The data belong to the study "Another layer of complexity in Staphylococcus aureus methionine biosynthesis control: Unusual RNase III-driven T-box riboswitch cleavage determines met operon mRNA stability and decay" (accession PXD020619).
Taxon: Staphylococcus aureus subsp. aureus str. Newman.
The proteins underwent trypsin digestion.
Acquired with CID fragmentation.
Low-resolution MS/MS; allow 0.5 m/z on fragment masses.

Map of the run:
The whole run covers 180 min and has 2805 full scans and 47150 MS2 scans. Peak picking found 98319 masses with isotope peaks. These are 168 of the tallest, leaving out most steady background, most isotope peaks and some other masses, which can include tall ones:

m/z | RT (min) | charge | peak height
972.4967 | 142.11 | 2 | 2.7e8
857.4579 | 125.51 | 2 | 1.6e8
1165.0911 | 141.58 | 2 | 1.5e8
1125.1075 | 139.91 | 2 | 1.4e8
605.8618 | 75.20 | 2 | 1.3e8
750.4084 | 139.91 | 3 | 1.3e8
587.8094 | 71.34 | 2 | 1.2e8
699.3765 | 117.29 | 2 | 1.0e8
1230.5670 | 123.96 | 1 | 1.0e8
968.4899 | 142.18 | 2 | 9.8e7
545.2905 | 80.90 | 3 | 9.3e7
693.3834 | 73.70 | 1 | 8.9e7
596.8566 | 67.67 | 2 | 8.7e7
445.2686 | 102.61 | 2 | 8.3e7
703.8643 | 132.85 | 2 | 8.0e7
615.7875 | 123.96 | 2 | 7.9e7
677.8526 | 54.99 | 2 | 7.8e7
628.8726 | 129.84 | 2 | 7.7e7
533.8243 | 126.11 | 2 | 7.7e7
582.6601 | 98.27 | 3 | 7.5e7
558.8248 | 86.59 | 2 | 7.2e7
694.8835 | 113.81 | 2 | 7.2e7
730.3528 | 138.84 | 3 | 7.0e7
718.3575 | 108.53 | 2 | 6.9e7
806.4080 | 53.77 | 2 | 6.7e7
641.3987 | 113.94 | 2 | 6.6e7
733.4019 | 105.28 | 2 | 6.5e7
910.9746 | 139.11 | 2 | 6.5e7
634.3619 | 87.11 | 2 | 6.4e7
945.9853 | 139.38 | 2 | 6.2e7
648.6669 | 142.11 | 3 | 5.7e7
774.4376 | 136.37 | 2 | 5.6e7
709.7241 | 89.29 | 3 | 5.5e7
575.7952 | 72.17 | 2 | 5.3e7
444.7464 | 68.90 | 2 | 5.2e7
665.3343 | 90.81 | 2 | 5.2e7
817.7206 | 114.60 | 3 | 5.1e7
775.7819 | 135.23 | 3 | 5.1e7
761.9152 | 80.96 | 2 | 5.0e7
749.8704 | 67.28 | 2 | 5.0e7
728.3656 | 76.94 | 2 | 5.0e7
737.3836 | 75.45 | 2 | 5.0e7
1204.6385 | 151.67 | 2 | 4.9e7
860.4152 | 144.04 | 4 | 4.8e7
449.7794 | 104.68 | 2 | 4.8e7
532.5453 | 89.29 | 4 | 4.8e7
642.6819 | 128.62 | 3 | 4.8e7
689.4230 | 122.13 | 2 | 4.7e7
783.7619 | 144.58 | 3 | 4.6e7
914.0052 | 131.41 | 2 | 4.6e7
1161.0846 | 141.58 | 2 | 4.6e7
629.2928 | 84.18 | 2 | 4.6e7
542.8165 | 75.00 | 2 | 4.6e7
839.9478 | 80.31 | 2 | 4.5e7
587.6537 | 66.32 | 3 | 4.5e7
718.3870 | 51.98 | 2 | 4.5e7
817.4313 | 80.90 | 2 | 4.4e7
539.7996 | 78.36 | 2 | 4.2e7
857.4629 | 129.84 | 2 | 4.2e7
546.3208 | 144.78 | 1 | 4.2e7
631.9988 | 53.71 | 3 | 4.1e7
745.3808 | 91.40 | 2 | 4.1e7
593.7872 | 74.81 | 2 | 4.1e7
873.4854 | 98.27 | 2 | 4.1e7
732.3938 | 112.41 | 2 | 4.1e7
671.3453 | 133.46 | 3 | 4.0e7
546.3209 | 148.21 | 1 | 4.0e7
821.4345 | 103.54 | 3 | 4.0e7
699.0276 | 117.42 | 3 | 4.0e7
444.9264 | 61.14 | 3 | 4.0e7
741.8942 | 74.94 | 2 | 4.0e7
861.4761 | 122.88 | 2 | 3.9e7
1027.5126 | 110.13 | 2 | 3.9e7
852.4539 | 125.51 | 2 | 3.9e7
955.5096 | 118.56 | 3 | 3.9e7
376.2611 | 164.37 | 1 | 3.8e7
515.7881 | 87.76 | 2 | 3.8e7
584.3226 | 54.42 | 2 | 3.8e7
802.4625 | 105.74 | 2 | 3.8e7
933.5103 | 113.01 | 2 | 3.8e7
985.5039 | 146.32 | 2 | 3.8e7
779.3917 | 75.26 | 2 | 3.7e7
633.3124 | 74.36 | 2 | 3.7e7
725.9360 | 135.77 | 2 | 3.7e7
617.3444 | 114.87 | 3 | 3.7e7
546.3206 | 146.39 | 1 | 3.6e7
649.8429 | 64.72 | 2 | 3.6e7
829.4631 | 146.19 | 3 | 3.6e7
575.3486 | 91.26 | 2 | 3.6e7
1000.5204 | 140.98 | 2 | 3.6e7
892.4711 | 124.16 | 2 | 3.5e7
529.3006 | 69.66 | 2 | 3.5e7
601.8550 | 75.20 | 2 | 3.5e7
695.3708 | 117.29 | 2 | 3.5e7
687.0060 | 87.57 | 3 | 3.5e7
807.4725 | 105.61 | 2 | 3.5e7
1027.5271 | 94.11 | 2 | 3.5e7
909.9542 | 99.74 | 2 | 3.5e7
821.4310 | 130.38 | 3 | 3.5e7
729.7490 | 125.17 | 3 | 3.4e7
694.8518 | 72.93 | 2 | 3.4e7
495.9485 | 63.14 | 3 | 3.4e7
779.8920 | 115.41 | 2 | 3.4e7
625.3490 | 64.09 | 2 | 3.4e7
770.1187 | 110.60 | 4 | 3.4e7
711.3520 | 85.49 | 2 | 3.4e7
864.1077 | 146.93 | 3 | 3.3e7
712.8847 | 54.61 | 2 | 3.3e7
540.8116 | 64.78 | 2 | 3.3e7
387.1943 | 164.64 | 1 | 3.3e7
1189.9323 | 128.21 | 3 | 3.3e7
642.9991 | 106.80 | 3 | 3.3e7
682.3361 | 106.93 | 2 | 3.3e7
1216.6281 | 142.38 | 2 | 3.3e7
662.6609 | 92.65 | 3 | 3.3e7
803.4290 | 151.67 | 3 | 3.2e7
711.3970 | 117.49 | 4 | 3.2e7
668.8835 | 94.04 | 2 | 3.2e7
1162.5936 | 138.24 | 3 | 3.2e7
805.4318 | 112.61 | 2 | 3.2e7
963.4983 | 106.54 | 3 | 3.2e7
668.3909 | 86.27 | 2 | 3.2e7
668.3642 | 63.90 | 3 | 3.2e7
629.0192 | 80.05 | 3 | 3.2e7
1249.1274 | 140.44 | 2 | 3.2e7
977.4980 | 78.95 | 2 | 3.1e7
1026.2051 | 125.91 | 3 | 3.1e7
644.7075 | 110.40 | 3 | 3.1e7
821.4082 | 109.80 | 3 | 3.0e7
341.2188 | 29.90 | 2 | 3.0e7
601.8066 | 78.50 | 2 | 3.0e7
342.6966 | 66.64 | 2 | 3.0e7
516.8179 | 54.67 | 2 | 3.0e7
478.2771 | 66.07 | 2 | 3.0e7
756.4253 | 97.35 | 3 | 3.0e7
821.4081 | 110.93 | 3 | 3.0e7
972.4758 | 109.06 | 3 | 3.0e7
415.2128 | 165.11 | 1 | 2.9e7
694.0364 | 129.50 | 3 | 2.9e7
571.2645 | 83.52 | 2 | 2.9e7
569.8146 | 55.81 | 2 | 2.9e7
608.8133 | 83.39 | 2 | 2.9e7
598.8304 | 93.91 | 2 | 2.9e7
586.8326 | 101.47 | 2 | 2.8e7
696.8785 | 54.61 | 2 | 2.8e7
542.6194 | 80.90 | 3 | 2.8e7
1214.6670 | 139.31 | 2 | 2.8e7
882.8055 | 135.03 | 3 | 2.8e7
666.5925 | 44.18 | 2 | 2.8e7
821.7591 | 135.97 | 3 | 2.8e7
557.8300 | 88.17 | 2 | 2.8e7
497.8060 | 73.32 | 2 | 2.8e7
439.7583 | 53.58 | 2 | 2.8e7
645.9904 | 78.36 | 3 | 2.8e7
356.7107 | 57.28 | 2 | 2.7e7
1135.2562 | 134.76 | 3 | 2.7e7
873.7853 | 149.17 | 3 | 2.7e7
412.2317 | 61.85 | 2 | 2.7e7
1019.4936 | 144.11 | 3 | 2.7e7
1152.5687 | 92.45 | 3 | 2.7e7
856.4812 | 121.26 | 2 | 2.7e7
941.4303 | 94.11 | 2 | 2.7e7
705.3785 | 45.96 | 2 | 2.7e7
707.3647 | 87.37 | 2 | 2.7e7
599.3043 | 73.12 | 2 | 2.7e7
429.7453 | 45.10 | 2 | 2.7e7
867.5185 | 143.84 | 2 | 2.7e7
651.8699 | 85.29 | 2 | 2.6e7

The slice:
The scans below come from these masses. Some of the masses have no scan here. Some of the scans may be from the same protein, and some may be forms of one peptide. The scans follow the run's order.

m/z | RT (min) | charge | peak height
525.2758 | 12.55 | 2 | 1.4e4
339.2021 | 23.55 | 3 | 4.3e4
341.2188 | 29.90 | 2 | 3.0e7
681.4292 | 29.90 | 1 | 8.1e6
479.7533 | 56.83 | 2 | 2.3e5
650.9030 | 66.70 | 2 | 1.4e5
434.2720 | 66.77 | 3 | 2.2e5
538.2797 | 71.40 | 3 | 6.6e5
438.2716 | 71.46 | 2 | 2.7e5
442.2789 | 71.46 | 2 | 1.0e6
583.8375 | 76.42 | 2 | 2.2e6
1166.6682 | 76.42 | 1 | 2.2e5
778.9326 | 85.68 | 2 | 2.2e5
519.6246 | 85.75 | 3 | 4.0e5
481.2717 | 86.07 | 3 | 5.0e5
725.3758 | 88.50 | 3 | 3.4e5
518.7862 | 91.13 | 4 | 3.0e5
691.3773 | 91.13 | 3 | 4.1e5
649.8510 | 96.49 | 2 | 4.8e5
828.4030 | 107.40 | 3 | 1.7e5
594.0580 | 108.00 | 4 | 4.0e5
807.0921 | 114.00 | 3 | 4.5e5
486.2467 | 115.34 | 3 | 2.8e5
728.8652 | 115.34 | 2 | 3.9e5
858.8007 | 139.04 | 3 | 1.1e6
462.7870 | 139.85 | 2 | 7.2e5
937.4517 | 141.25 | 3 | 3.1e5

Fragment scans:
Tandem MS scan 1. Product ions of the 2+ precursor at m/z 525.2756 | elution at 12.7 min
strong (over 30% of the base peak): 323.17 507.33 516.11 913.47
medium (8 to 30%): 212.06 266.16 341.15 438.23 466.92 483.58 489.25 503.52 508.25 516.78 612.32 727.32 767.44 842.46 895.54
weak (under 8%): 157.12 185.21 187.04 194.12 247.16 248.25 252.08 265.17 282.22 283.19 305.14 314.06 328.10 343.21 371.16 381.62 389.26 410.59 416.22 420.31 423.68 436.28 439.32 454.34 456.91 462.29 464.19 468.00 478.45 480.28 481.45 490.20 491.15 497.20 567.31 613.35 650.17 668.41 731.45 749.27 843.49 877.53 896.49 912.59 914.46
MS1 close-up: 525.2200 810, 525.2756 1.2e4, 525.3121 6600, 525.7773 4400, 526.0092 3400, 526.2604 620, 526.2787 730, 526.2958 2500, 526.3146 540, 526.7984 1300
Fragment annotation: y2+ 283.19, y5+ 612.32, y6+ 727.32, y7+ 842.46, y8+ 913.47, b3+ 323.17, b4+ 438.23, b5+ 567.31, b6+ 668.41, b7+ 767.44, b8+ 895.54, y2-H2O+ 265.17, y2-NH3+ 266.16, b3-H2O+ 305.14, b4-H2O+ 420.31, b8-H2O+ 877.53, p-H2O++ 516.11, b4+ 13C 439.32, y5+ 13C 613.35, y7+ 13C 843.49, y8+ 13C 914.46
Rank 1: K[+8.0142]ADDETVQK[+8.0142] 0.99

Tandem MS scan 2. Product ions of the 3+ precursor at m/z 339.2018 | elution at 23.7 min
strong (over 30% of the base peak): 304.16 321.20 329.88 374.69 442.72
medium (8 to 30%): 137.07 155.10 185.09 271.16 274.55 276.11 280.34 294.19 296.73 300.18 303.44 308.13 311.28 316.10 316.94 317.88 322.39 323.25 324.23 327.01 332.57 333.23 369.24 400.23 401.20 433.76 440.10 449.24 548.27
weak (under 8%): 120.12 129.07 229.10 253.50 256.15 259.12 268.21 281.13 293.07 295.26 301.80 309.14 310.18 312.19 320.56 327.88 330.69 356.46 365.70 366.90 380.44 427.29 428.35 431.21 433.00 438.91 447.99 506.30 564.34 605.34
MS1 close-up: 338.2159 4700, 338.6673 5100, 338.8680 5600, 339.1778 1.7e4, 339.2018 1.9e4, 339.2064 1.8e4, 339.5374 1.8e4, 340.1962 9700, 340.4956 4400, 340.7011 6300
Fragment annotation: y1+ 155.10, y2+ 256.15, y3+ 369.24, y4+ 506.30, y6++ 374.69, y7++ 442.72, b2+ 268.21, y1-H2O+ 137.07
Rank 1: MK[+8.0142]LEHITK[+8.0142] 0.98

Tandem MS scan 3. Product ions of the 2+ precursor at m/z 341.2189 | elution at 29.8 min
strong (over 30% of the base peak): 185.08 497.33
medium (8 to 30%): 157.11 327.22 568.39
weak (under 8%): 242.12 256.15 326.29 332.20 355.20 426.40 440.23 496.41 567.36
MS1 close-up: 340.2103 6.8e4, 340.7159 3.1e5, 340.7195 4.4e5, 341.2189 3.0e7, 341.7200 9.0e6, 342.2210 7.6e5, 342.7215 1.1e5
Fragment annotation: y2+ 256.15, y3+ 327.22, y4+ 440.23, y5+ 497.33, y6+ 568.39, b3+ 242.12, b4+ 355.20, a2+ 157.11, y1+ or b2+ 185.08
Rank 1: IAGIAAR[+10.0083] 0.99

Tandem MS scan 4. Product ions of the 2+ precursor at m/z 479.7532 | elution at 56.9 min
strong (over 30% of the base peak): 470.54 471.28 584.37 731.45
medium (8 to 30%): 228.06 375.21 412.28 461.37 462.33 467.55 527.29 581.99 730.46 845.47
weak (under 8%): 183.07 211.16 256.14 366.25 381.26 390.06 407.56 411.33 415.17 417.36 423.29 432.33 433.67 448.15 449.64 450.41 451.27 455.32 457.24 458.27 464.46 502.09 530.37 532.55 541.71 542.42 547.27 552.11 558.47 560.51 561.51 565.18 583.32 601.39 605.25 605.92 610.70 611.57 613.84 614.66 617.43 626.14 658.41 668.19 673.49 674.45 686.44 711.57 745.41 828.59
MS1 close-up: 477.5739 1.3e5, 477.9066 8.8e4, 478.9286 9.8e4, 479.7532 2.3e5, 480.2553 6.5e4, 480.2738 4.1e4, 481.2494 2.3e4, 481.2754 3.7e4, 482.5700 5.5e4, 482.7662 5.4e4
Fragment annotation: y2+ 256.14, y4+ 412.28, y5+ 527.29, y6+ 584.37, y7+ 731.45, y8+ 845.47, b2+ 228.06, b3+ 375.21, b4+ 432.33, b5+ 547.27, b2-NH3+ 211.16, b4-NH3+ 415.17, p-H2O++ 470.54
Rank 1: INFGDGVAR[+10.0083] 0.99

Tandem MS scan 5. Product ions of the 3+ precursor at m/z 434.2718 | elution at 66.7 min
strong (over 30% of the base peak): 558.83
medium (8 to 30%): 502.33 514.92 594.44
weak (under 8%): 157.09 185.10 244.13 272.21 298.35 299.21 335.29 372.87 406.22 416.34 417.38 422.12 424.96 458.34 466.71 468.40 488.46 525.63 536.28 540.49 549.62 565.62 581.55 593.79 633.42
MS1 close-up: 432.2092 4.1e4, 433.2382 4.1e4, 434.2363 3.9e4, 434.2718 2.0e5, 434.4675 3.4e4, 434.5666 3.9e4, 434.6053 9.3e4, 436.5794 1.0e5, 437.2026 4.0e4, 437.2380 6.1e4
Fragment annotation: y8++ 466.71, y10++ 558.83, y11++ 594.44, b2+ 185.10, a2+ 157.09, y4+ or y9++ 502.33
Rank 1: LAIAVSLMNK[+8.0142]PK[+8.0142] 0.99

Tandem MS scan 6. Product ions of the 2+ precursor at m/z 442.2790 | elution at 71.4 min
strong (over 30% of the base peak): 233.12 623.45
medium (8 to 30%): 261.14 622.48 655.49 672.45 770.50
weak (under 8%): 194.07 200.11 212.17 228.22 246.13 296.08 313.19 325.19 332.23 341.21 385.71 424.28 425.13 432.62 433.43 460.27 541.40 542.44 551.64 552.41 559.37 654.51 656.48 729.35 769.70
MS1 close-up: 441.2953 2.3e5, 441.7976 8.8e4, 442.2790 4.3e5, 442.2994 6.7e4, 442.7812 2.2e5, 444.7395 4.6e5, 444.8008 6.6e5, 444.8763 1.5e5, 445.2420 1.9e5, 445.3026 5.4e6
Fragment annotation: y2+ 212.17, y3+ 325.19, y4+ 424.28, y5+ 552.41, y6+ 623.45, y7+ 770.50, y7++ 385.71, b2+ 261.14, b3+ 332.23, b4+ 460.27, b5+ 559.37, b6+ 672.45, b5-H2O+ 541.40, b6-H2O+ 654.51, b6-NH3+ 655.49, a2+ 233.12, p-H2O++ 433.43, y4+ 13C 425.13, b6-NH3+ 13C 656.48
Rank 1: LFAQVLGK[+8.0142] 0.99

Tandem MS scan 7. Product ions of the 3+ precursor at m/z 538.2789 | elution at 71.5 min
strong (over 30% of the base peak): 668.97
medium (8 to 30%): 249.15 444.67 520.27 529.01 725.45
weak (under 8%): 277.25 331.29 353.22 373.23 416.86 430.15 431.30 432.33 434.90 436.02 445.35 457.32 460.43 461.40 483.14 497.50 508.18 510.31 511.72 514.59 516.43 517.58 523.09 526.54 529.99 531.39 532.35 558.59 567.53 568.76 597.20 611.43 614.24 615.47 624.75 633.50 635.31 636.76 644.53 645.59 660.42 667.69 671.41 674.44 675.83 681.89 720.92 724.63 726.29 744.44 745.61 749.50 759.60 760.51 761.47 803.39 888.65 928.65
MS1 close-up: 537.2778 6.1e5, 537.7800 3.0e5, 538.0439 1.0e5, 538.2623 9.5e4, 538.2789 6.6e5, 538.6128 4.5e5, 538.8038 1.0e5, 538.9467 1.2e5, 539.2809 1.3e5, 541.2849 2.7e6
Fragment annotation: y5+ 611.43, y6+ 724.63, y10++ 633.50, y11++ 668.97, y12++ 725.45, b2+ 277.25, b7++ 445.35, a2+ 249.15
Rank 1: YLAEHFQLQNVDK[+8.0142] 0.99

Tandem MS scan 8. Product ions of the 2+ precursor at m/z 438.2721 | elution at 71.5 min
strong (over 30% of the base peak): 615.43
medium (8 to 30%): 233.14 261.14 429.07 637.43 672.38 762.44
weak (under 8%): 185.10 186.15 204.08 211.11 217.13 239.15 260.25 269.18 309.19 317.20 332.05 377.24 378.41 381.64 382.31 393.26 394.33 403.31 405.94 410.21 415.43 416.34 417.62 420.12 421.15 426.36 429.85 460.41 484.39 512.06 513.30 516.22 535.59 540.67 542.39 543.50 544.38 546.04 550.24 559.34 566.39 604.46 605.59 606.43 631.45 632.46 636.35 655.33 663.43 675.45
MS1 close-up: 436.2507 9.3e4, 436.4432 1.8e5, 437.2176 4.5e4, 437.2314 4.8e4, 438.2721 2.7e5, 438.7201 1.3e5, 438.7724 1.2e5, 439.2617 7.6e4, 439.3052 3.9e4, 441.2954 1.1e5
Relative to scan 6, the neutral mass is about 8.01 Da lighter. The peaks in common include that scan's b2+, b3+, b5+ and b6+. Shifted by that mass: scan 6's y2+ to 204.08, y3+ to 317.20, y4+ to 416.34, y5+ to 544.38, y6+ to 615.43.
Fragment annotation: y2+ 204.08, y3+ 317.20, y4+ 416.34, y5+ 544.38, y6+ 615.43, y7+ 762.44, y7++ 381.64, b2+ 261.14, b3+ 332.05, b5+ 559.34, b6+ 672.38, a2+ 233.14, p-H2O++ 429.07
Rank 1: LFAQVLGK 0.99

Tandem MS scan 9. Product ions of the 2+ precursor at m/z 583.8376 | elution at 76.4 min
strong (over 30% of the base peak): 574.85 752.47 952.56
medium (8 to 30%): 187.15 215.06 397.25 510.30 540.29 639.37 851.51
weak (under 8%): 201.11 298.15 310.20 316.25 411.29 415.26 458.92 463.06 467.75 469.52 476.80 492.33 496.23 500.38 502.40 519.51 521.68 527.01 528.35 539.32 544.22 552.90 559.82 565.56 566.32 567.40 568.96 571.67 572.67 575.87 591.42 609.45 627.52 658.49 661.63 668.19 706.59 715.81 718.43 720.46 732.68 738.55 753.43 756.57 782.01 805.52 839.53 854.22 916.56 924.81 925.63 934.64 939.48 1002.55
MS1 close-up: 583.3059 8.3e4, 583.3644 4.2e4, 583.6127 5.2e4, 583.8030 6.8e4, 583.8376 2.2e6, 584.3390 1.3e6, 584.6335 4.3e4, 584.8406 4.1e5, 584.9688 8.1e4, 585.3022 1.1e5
Fragment annotation: y2+ 310.20, y3+ 411.29, y4+ 540.29, y5+ 639.37, y6+ 752.47, y7+ 851.51, y8+ 952.56, y8++ 476.80, b2+ 215.06, b3+ 316.25, b4+ 415.26, b5+ 528.35, b6+ 627.52, b7+ 756.57, y8-H2O+ 934.64, y8-H2O++ 467.75, b3-H2O+ 298.15, b4-H2O+ 397.25, b5-H2O+ 510.30, b6-H2O+ 609.45, b7-H2O+ 738.55, a2+ 187.15, p-H2O++ 574.85, y6+ 13C 753.43
Rank 1: TITVLVETYK 0.99

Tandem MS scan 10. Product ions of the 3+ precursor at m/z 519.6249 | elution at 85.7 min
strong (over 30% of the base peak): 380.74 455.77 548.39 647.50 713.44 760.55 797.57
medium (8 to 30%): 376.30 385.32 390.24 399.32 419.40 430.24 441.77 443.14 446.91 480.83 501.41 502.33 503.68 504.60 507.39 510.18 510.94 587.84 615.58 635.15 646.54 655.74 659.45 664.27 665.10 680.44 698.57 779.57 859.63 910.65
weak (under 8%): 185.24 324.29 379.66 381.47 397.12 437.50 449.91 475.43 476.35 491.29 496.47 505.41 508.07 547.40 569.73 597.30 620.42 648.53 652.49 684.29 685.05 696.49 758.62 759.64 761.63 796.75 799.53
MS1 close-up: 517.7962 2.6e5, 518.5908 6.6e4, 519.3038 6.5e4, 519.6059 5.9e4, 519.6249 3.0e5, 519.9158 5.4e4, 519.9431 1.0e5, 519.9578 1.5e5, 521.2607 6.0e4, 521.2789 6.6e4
Fragment annotation: y3+ 419.40, y4+ 548.39, y5+ 647.50, y5++ 324.29, y6+ 760.55, y6++ 380.74, y7+ 859.63, y7++ 430.24, y8++ 480.83, y10++ 587.84, y12++ 713.44, b5+ 597.30, b6+ 698.57, b7+ 797.57, b7++ 399.32, b8+ 910.65, b8++ 455.77, b11++ 620.42, b6-H2O+ 680.44, b7-H2O+ 779.57, b8-H2O++ 446.91, b9-H2O++ 496.47, y5+ 13C 648.53, y6+ 13C 761.63
Rank 1: MDK[+8.0142]TITVLVETYK[+8.0142] 0.99

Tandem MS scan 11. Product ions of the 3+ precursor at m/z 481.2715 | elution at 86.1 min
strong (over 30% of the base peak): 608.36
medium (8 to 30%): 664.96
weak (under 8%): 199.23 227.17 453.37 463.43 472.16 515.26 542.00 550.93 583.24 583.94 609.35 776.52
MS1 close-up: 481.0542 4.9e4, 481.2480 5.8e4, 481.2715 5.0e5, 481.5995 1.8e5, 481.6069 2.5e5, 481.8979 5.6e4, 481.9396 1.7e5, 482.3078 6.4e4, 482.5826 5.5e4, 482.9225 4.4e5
Fragment annotation: y9++ 550.93, y10++ 608.36, y11++ 664.96, b2+ 227.17, a2+ 199.23
Rank 1: IIDAFGMR[+10.0083]PYIK[+8.0142] 0.90

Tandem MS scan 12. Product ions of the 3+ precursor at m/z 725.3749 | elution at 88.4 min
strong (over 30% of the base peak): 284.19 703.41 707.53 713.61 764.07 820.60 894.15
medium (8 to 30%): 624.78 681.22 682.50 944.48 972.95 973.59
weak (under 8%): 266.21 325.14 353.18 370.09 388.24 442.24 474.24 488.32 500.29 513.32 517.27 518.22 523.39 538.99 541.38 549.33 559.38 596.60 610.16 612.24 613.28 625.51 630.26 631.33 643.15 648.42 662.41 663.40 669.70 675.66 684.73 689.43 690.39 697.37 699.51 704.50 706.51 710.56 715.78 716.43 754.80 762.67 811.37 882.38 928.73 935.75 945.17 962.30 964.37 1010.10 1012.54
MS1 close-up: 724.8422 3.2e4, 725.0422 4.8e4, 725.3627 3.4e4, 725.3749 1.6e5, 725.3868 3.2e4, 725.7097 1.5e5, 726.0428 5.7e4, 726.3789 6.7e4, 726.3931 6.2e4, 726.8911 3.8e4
Fragment annotation: y4+ 488.32, y9++ 538.99, y11++ 624.78, y12++ 682.50, y13++ 764.07, y14++ 820.60, y15++ 894.15, y16++ 944.48, y17++ 972.95, b4+ 388.24, b6+ 648.42, b7+ 811.37, y18-H2O+++ 681.22, b4-H2O+ 370.09
Rank 1: DNGTFIYDGDEPLLK[+8.0142]PHVK[+8.0142] 0.99

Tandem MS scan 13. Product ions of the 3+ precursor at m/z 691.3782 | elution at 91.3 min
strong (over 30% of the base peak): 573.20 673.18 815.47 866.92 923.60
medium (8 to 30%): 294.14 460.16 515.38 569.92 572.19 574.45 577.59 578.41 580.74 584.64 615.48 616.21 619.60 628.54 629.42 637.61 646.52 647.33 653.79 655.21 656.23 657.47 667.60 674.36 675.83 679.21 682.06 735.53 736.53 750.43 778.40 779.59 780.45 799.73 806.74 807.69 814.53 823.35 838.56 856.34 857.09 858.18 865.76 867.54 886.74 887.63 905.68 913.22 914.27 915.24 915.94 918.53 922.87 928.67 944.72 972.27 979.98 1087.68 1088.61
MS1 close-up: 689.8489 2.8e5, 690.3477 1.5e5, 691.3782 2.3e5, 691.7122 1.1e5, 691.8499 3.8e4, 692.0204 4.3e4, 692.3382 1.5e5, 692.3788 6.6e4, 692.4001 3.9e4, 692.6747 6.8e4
Fragment annotation: y3+ 460.16, y4+ 573.20, y6+ 815.47, y7+ 928.67, y13++ 823.35, y14++ 866.92, y15++ 923.60, y16++ 979.98, b9++ 515.38, b11++ 629.42, b13++ 750.43, b16++ 944.72
Rank 1: ILISSHK[+8.0142]LEDIELIC[+57.0215]DR[+10.0083] 0.99

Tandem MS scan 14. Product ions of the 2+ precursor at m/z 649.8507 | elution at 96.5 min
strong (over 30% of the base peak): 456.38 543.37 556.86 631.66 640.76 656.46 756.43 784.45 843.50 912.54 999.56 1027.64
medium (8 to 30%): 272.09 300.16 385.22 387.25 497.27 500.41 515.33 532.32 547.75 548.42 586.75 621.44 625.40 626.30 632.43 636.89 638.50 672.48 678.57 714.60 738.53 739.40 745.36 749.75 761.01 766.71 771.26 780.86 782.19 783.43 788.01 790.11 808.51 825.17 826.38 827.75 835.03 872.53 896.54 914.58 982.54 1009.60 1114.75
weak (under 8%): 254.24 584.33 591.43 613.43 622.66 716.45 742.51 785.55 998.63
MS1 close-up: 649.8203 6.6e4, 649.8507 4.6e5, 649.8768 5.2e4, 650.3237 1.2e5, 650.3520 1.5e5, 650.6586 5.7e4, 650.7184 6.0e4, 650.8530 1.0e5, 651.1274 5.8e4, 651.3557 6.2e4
Fragment annotation: y3+ 385.22, y4+ 456.38, y5+ 543.37, y6+ 656.46, y7+ 784.45, y8+ 912.54, y9+ 999.56, y9++ 500.41, y10++ 556.86, b3+ 300.16, b4+ 387.25, b5+ 515.33, b7+ 756.43, b8+ 843.50, b9+ 914.58, b10+ 1027.64, b11+ 1114.75, y2-H2O+ 254.24, y9-NH3+ 982.54, b5-H2O+ 497.27, b6-H2O+ 625.40, b6-NH3+ 626.30, b7-NH3+ 739.40, b9-H2O+ 896.54, b10-H2O+ 1009.60, y2+ or a3+ 272.09, p-H2O++ 640.76, y7+ 13C 785.55
Rank 1: DALSQQLSALSR[+10.0083] 0.99

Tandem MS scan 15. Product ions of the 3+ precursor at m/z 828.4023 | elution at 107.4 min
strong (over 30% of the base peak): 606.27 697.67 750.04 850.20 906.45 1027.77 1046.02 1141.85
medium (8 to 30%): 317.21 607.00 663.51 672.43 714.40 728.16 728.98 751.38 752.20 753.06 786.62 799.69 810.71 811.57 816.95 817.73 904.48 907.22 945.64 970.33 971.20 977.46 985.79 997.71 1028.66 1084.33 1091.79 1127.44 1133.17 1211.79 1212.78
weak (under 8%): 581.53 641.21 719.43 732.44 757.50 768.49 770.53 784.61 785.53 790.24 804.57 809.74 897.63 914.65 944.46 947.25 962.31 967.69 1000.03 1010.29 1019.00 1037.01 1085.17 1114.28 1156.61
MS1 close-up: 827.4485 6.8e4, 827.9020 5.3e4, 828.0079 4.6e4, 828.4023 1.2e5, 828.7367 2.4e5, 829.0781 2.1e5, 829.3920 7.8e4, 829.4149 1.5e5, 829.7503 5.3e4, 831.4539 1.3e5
Fragment annotation: y8+ 977.46, y10+ 1211.79, y12++ 714.40, y13++ 750.04, y15++ 850.20, y16++ 906.45, y18++ 1027.77, y19++ 1084.33, y20++ 1141.85, b3+ 317.21, b6+ 672.43, b7+ 785.53, b9+ 985.79, y16-H2O++ 897.63, b7-NH3+ 768.49, b9-H2O+ 967.69, a7+ 757.50, y14++ or y21+++ 799.69, y10+ 13C 1212.78
Rank 1: SNDINQLTVATDPHFNFEGDIK[+8.0142] 0.99

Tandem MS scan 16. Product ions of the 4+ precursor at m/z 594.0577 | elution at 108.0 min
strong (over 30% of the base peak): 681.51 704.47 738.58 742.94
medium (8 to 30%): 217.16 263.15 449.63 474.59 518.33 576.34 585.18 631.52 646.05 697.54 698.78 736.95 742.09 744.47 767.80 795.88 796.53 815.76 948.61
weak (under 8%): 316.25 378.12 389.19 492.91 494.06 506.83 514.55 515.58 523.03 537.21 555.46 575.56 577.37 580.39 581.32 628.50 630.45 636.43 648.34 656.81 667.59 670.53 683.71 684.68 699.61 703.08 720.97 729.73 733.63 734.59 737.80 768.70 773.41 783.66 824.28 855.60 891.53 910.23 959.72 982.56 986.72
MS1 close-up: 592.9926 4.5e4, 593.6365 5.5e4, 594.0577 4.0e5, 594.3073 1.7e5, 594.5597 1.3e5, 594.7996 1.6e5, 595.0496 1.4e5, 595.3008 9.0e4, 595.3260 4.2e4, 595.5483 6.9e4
Fragment annotation: y3+ 389.19, y4+ 518.33, y5+ 631.52, y5++ 316.25, y6+ 744.47, y7+ 891.53, y8+ 948.61, y11++ 646.05, y12++ 681.51, y13++ 738.58, y14++ 795.88, y17++ 959.72, y20+++ 742.94, b2+ 263.15, b5+ 555.46, b9++ 506.83, b12++ 656.81, b14++ 742.09, b15++ 815.76, y19+++ or b13-H2O++ 704.47
Rank 1: FDGK[+8.0142]VDIDNADNIGFLIEHPK[+8.0142] 0.99

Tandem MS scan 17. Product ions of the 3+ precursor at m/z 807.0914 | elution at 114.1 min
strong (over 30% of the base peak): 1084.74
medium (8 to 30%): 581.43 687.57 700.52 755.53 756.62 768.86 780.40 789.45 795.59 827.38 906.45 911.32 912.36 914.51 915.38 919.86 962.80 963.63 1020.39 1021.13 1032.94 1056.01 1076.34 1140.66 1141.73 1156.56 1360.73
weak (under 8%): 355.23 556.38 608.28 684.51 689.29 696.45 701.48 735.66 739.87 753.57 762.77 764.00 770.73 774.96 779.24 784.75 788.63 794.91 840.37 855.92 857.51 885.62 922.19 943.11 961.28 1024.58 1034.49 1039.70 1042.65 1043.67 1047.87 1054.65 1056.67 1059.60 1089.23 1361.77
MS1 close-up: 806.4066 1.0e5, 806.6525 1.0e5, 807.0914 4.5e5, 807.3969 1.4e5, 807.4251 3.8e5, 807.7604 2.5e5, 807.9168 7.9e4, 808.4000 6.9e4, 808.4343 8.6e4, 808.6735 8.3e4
Fragment annotation: y3+ 355.23, y5+ 581.43, y6+ 696.45, y7+ 827.38, y8+ 914.51, y9+ 1042.65, y10+ 1156.56, y12+ 1360.73, y15++ 855.92, y16++ 906.45, y18++ 1020.39, y19++ 1056.01, y20++ 1084.74, y21+++ 768.86, b6+ 608.28, b10+ 1059.60, b14++ 753.57, b17++ 919.86, b19++ 1032.94, y8+ 13C 915.38, y9+ 13C 1043.67, y12+ 13C 1361.77
Rank 1: DK[+8.0142]GADITK[+8.0142]VDGFNQSMDLLLSK[+8.0142] 0.99

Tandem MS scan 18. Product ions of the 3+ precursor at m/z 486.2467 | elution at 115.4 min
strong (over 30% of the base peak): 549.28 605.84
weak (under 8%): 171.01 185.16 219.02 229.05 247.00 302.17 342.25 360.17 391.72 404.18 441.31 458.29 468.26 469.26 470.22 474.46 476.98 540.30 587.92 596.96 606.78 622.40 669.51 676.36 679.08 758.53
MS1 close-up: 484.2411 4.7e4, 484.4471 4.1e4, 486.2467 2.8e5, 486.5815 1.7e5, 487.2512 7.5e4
Fragment annotation: y9++ 549.28, y10++ 605.84, b2+ 247.00, b3+ 360.17, y9-H2O++ 540.30, y10-H2O++ 596.96, a2+ 219.02
Rank 1: DMIESVLHTEFK[+8.0142] 0.99

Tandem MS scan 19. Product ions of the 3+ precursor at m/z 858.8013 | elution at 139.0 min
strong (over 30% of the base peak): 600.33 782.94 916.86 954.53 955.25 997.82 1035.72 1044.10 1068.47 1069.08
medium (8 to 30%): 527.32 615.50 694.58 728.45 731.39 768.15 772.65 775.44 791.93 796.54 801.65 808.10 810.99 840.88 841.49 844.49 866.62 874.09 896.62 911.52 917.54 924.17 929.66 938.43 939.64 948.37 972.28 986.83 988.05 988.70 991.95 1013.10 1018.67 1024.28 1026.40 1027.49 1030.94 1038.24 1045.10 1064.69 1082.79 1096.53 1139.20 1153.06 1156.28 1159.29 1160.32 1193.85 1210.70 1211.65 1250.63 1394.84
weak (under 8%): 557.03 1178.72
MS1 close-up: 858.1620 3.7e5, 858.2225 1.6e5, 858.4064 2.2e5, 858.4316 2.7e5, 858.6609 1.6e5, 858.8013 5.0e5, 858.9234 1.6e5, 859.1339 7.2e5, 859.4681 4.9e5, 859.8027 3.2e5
Fragment annotation: y5+ 600.33, y6+ 728.45, y7+ 841.49, y8+ 954.53, y20++ 1160.32, b13+ 1394.84, b15++ 810.99, b17++ 924.17, b18++ 988.05
Rank 1: AAIFDAHLLVLDDPELIQPIQDK 0.25; alternatively LLFVMIAFVFILAAC[+57.0215]GNNSSK[+8.0142]DK[+8.0142] 0.15

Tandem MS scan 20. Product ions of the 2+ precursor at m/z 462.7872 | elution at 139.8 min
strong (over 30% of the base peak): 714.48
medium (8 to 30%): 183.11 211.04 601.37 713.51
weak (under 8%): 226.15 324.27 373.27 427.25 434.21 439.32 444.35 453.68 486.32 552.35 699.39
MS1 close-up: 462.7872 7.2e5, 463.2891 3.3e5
Fragment annotation: none
Rank 1: no confident match

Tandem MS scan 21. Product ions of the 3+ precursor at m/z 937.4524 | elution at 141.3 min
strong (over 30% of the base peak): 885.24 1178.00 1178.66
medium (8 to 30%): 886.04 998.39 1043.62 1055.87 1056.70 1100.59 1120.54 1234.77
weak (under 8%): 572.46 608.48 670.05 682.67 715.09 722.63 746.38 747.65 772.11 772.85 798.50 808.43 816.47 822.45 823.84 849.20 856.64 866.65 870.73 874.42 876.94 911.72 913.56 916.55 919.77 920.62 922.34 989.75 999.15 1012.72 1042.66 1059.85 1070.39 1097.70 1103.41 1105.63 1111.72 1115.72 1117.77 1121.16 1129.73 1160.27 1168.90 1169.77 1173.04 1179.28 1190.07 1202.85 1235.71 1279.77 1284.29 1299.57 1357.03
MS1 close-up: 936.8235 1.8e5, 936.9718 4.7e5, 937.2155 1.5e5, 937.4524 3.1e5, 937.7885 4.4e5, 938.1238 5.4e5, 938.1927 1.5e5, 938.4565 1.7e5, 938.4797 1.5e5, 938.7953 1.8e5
Fragment annotation: y14++ 885.24, y16++ 998.39, y17++ 1055.87, y18++ 1120.54, y19++ 1178.00, b7+ 816.47
Rank 1: VDEIDEDLLPEVENR[+10.0083]VENEFNFK[+8.0142] 0.60

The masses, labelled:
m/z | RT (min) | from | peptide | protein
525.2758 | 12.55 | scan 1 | K[+8.0142]ADDETVQK[+8.0142] | Amino acid ABC transporter, amino acid-binding protein (A0A0H3KAB2)
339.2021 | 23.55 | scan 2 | MK[+8.0142]LEHITK[+8.0142] | ABC transporter ATP-binding protein (A0A0H3K9G3)
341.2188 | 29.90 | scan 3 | IAGIAAR[+10.0083] | asp23
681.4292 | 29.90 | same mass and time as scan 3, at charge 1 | IAGIAAR[+10.0083] | asp23
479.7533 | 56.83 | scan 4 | INFGDGVAR[+10.0083] | Iron uptake regulatory protein (A0A0H3KGM3)
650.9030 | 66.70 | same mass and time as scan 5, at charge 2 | LAIAVSLMNK[+8.0142]PK[+8.0142] | ABC transporter ATP-binding protein (A0A0H3K9G3)
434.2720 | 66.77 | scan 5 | LAIAVSLMNK[+8.0142]PK[+8.0142] | ABC transporter ATP-binding protein (A0A0H3K9G3)
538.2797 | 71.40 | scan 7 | YLAEHFQLQNVDK[+8.0142] | ABC transporter ATP-binding protein (A0A0H3K9G3)
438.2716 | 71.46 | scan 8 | LFAQVLGK | ABC transporter ATP-binding protein (A0A0H3K9G3)
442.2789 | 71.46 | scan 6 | LFAQVLGK[+8.0142] | ABC transporter ATP-binding protein (A0A0H3K9G3)
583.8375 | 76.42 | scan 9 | TITVLVETYK | rpsQ
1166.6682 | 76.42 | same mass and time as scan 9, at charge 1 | TITVLVETYK | rpsQ
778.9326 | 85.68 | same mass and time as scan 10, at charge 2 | MDK[+8.0142]TITVLVETYK[+8.0142] | rpsQ
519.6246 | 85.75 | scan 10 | MDK[+8.0142]TITVLVETYK[+8.0142] | rpsQ
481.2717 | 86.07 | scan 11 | IIDAFGMR[+10.0083]PYIK[+8.0142] | ABC transporter ATP-binding protein (A0A0H3K9G3)
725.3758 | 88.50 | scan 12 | DNGTFIYDGDEPLLK[+8.0142]PHVK[+8.0142] | murF
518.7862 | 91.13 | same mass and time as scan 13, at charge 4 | ILISSHK[+8.0142]LEDIELIC[+57.0215]DR[+10.0083] | ABC transporter ATP-binding protein (A0A0H3K9G3)
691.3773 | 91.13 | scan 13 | ILISSHK[+8.0142]LEDIELIC[+57.0215]DR[+10.0083] | ABC transporter ATP-binding protein (A0A0H3K9G3)
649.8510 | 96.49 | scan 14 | DALSQQLSALSR[+10.0083] | esaA
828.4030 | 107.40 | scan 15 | SNDINQLTVATDPHFNFEGDIK[+8.0142] | esaA
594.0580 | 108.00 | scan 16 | FDGK[+8.0142]VDIDNADNIGFLIEHPK[+8.0142] | ABC transporter ATP-binding protein (A0A0H3K9G3)
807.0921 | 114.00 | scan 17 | DK[+8.0142]GADITK[+8.0142]VDGFNQSMDLLLSK[+8.0142] | Amino acid ABC transporter, amino acid-binding protein (A0A0H3KAB2)
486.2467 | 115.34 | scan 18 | DMIESVLHTEFK[+8.0142] | murF
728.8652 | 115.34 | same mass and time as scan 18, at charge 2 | DMIESVLHTEFK[+8.0142] | murF
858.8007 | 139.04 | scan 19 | AAIFDAHLLVLDDPELIQPIQDK (only a guess) | ptsI, if the peptide is right
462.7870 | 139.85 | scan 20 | unknown | -
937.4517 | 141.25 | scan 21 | VDEIDEDLLPEVENR[+10.0083]VENEFNFK[+8.0142] (uncertain) | Iron uptake regulatory protein (A0A0H3KGM3), if the peptide is right

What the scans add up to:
- Scans 1 and 17: 2 peptides of Amino acid ABC transporter, amino acid-binding protein (NWMN_2313, A0A0H3KAB2). These scans cover residues 157-178 and 221-229 of its 259 residues.
- Scans 2, 5, 6, 7, 8, 11, 13 and 16: 7 peptides of ABC transporter ATP-binding protein (NWMN_1867, A0A0H3K9G3). These scans cover residues 1-8, 53-73, 86-93, 103-114, 128-139, 173-189 and 228-240 of its 290 residues.
- Scans 9 and 10: 2 peptides of Small ribosomal subunit protein uS17 (rpsQ, A6QJ83). These scans cover residues 19-31 of its 87 residues.
- Scans 12 and 18: 2 peptides of UDP-N-acetylmuramoyl-tripeptide--D-alanyl-D-alanine ligase (murF, A0A0H3KHX6). These scans cover residues 122-133 and 217-235 of its 452 residues.
- Scans 14 and 15: 2 peptides of Type VII secretion system accessory factor EsaA (esaA, P0C049). These scans cover residues 472-493 and 578-589 of its 1009 residues.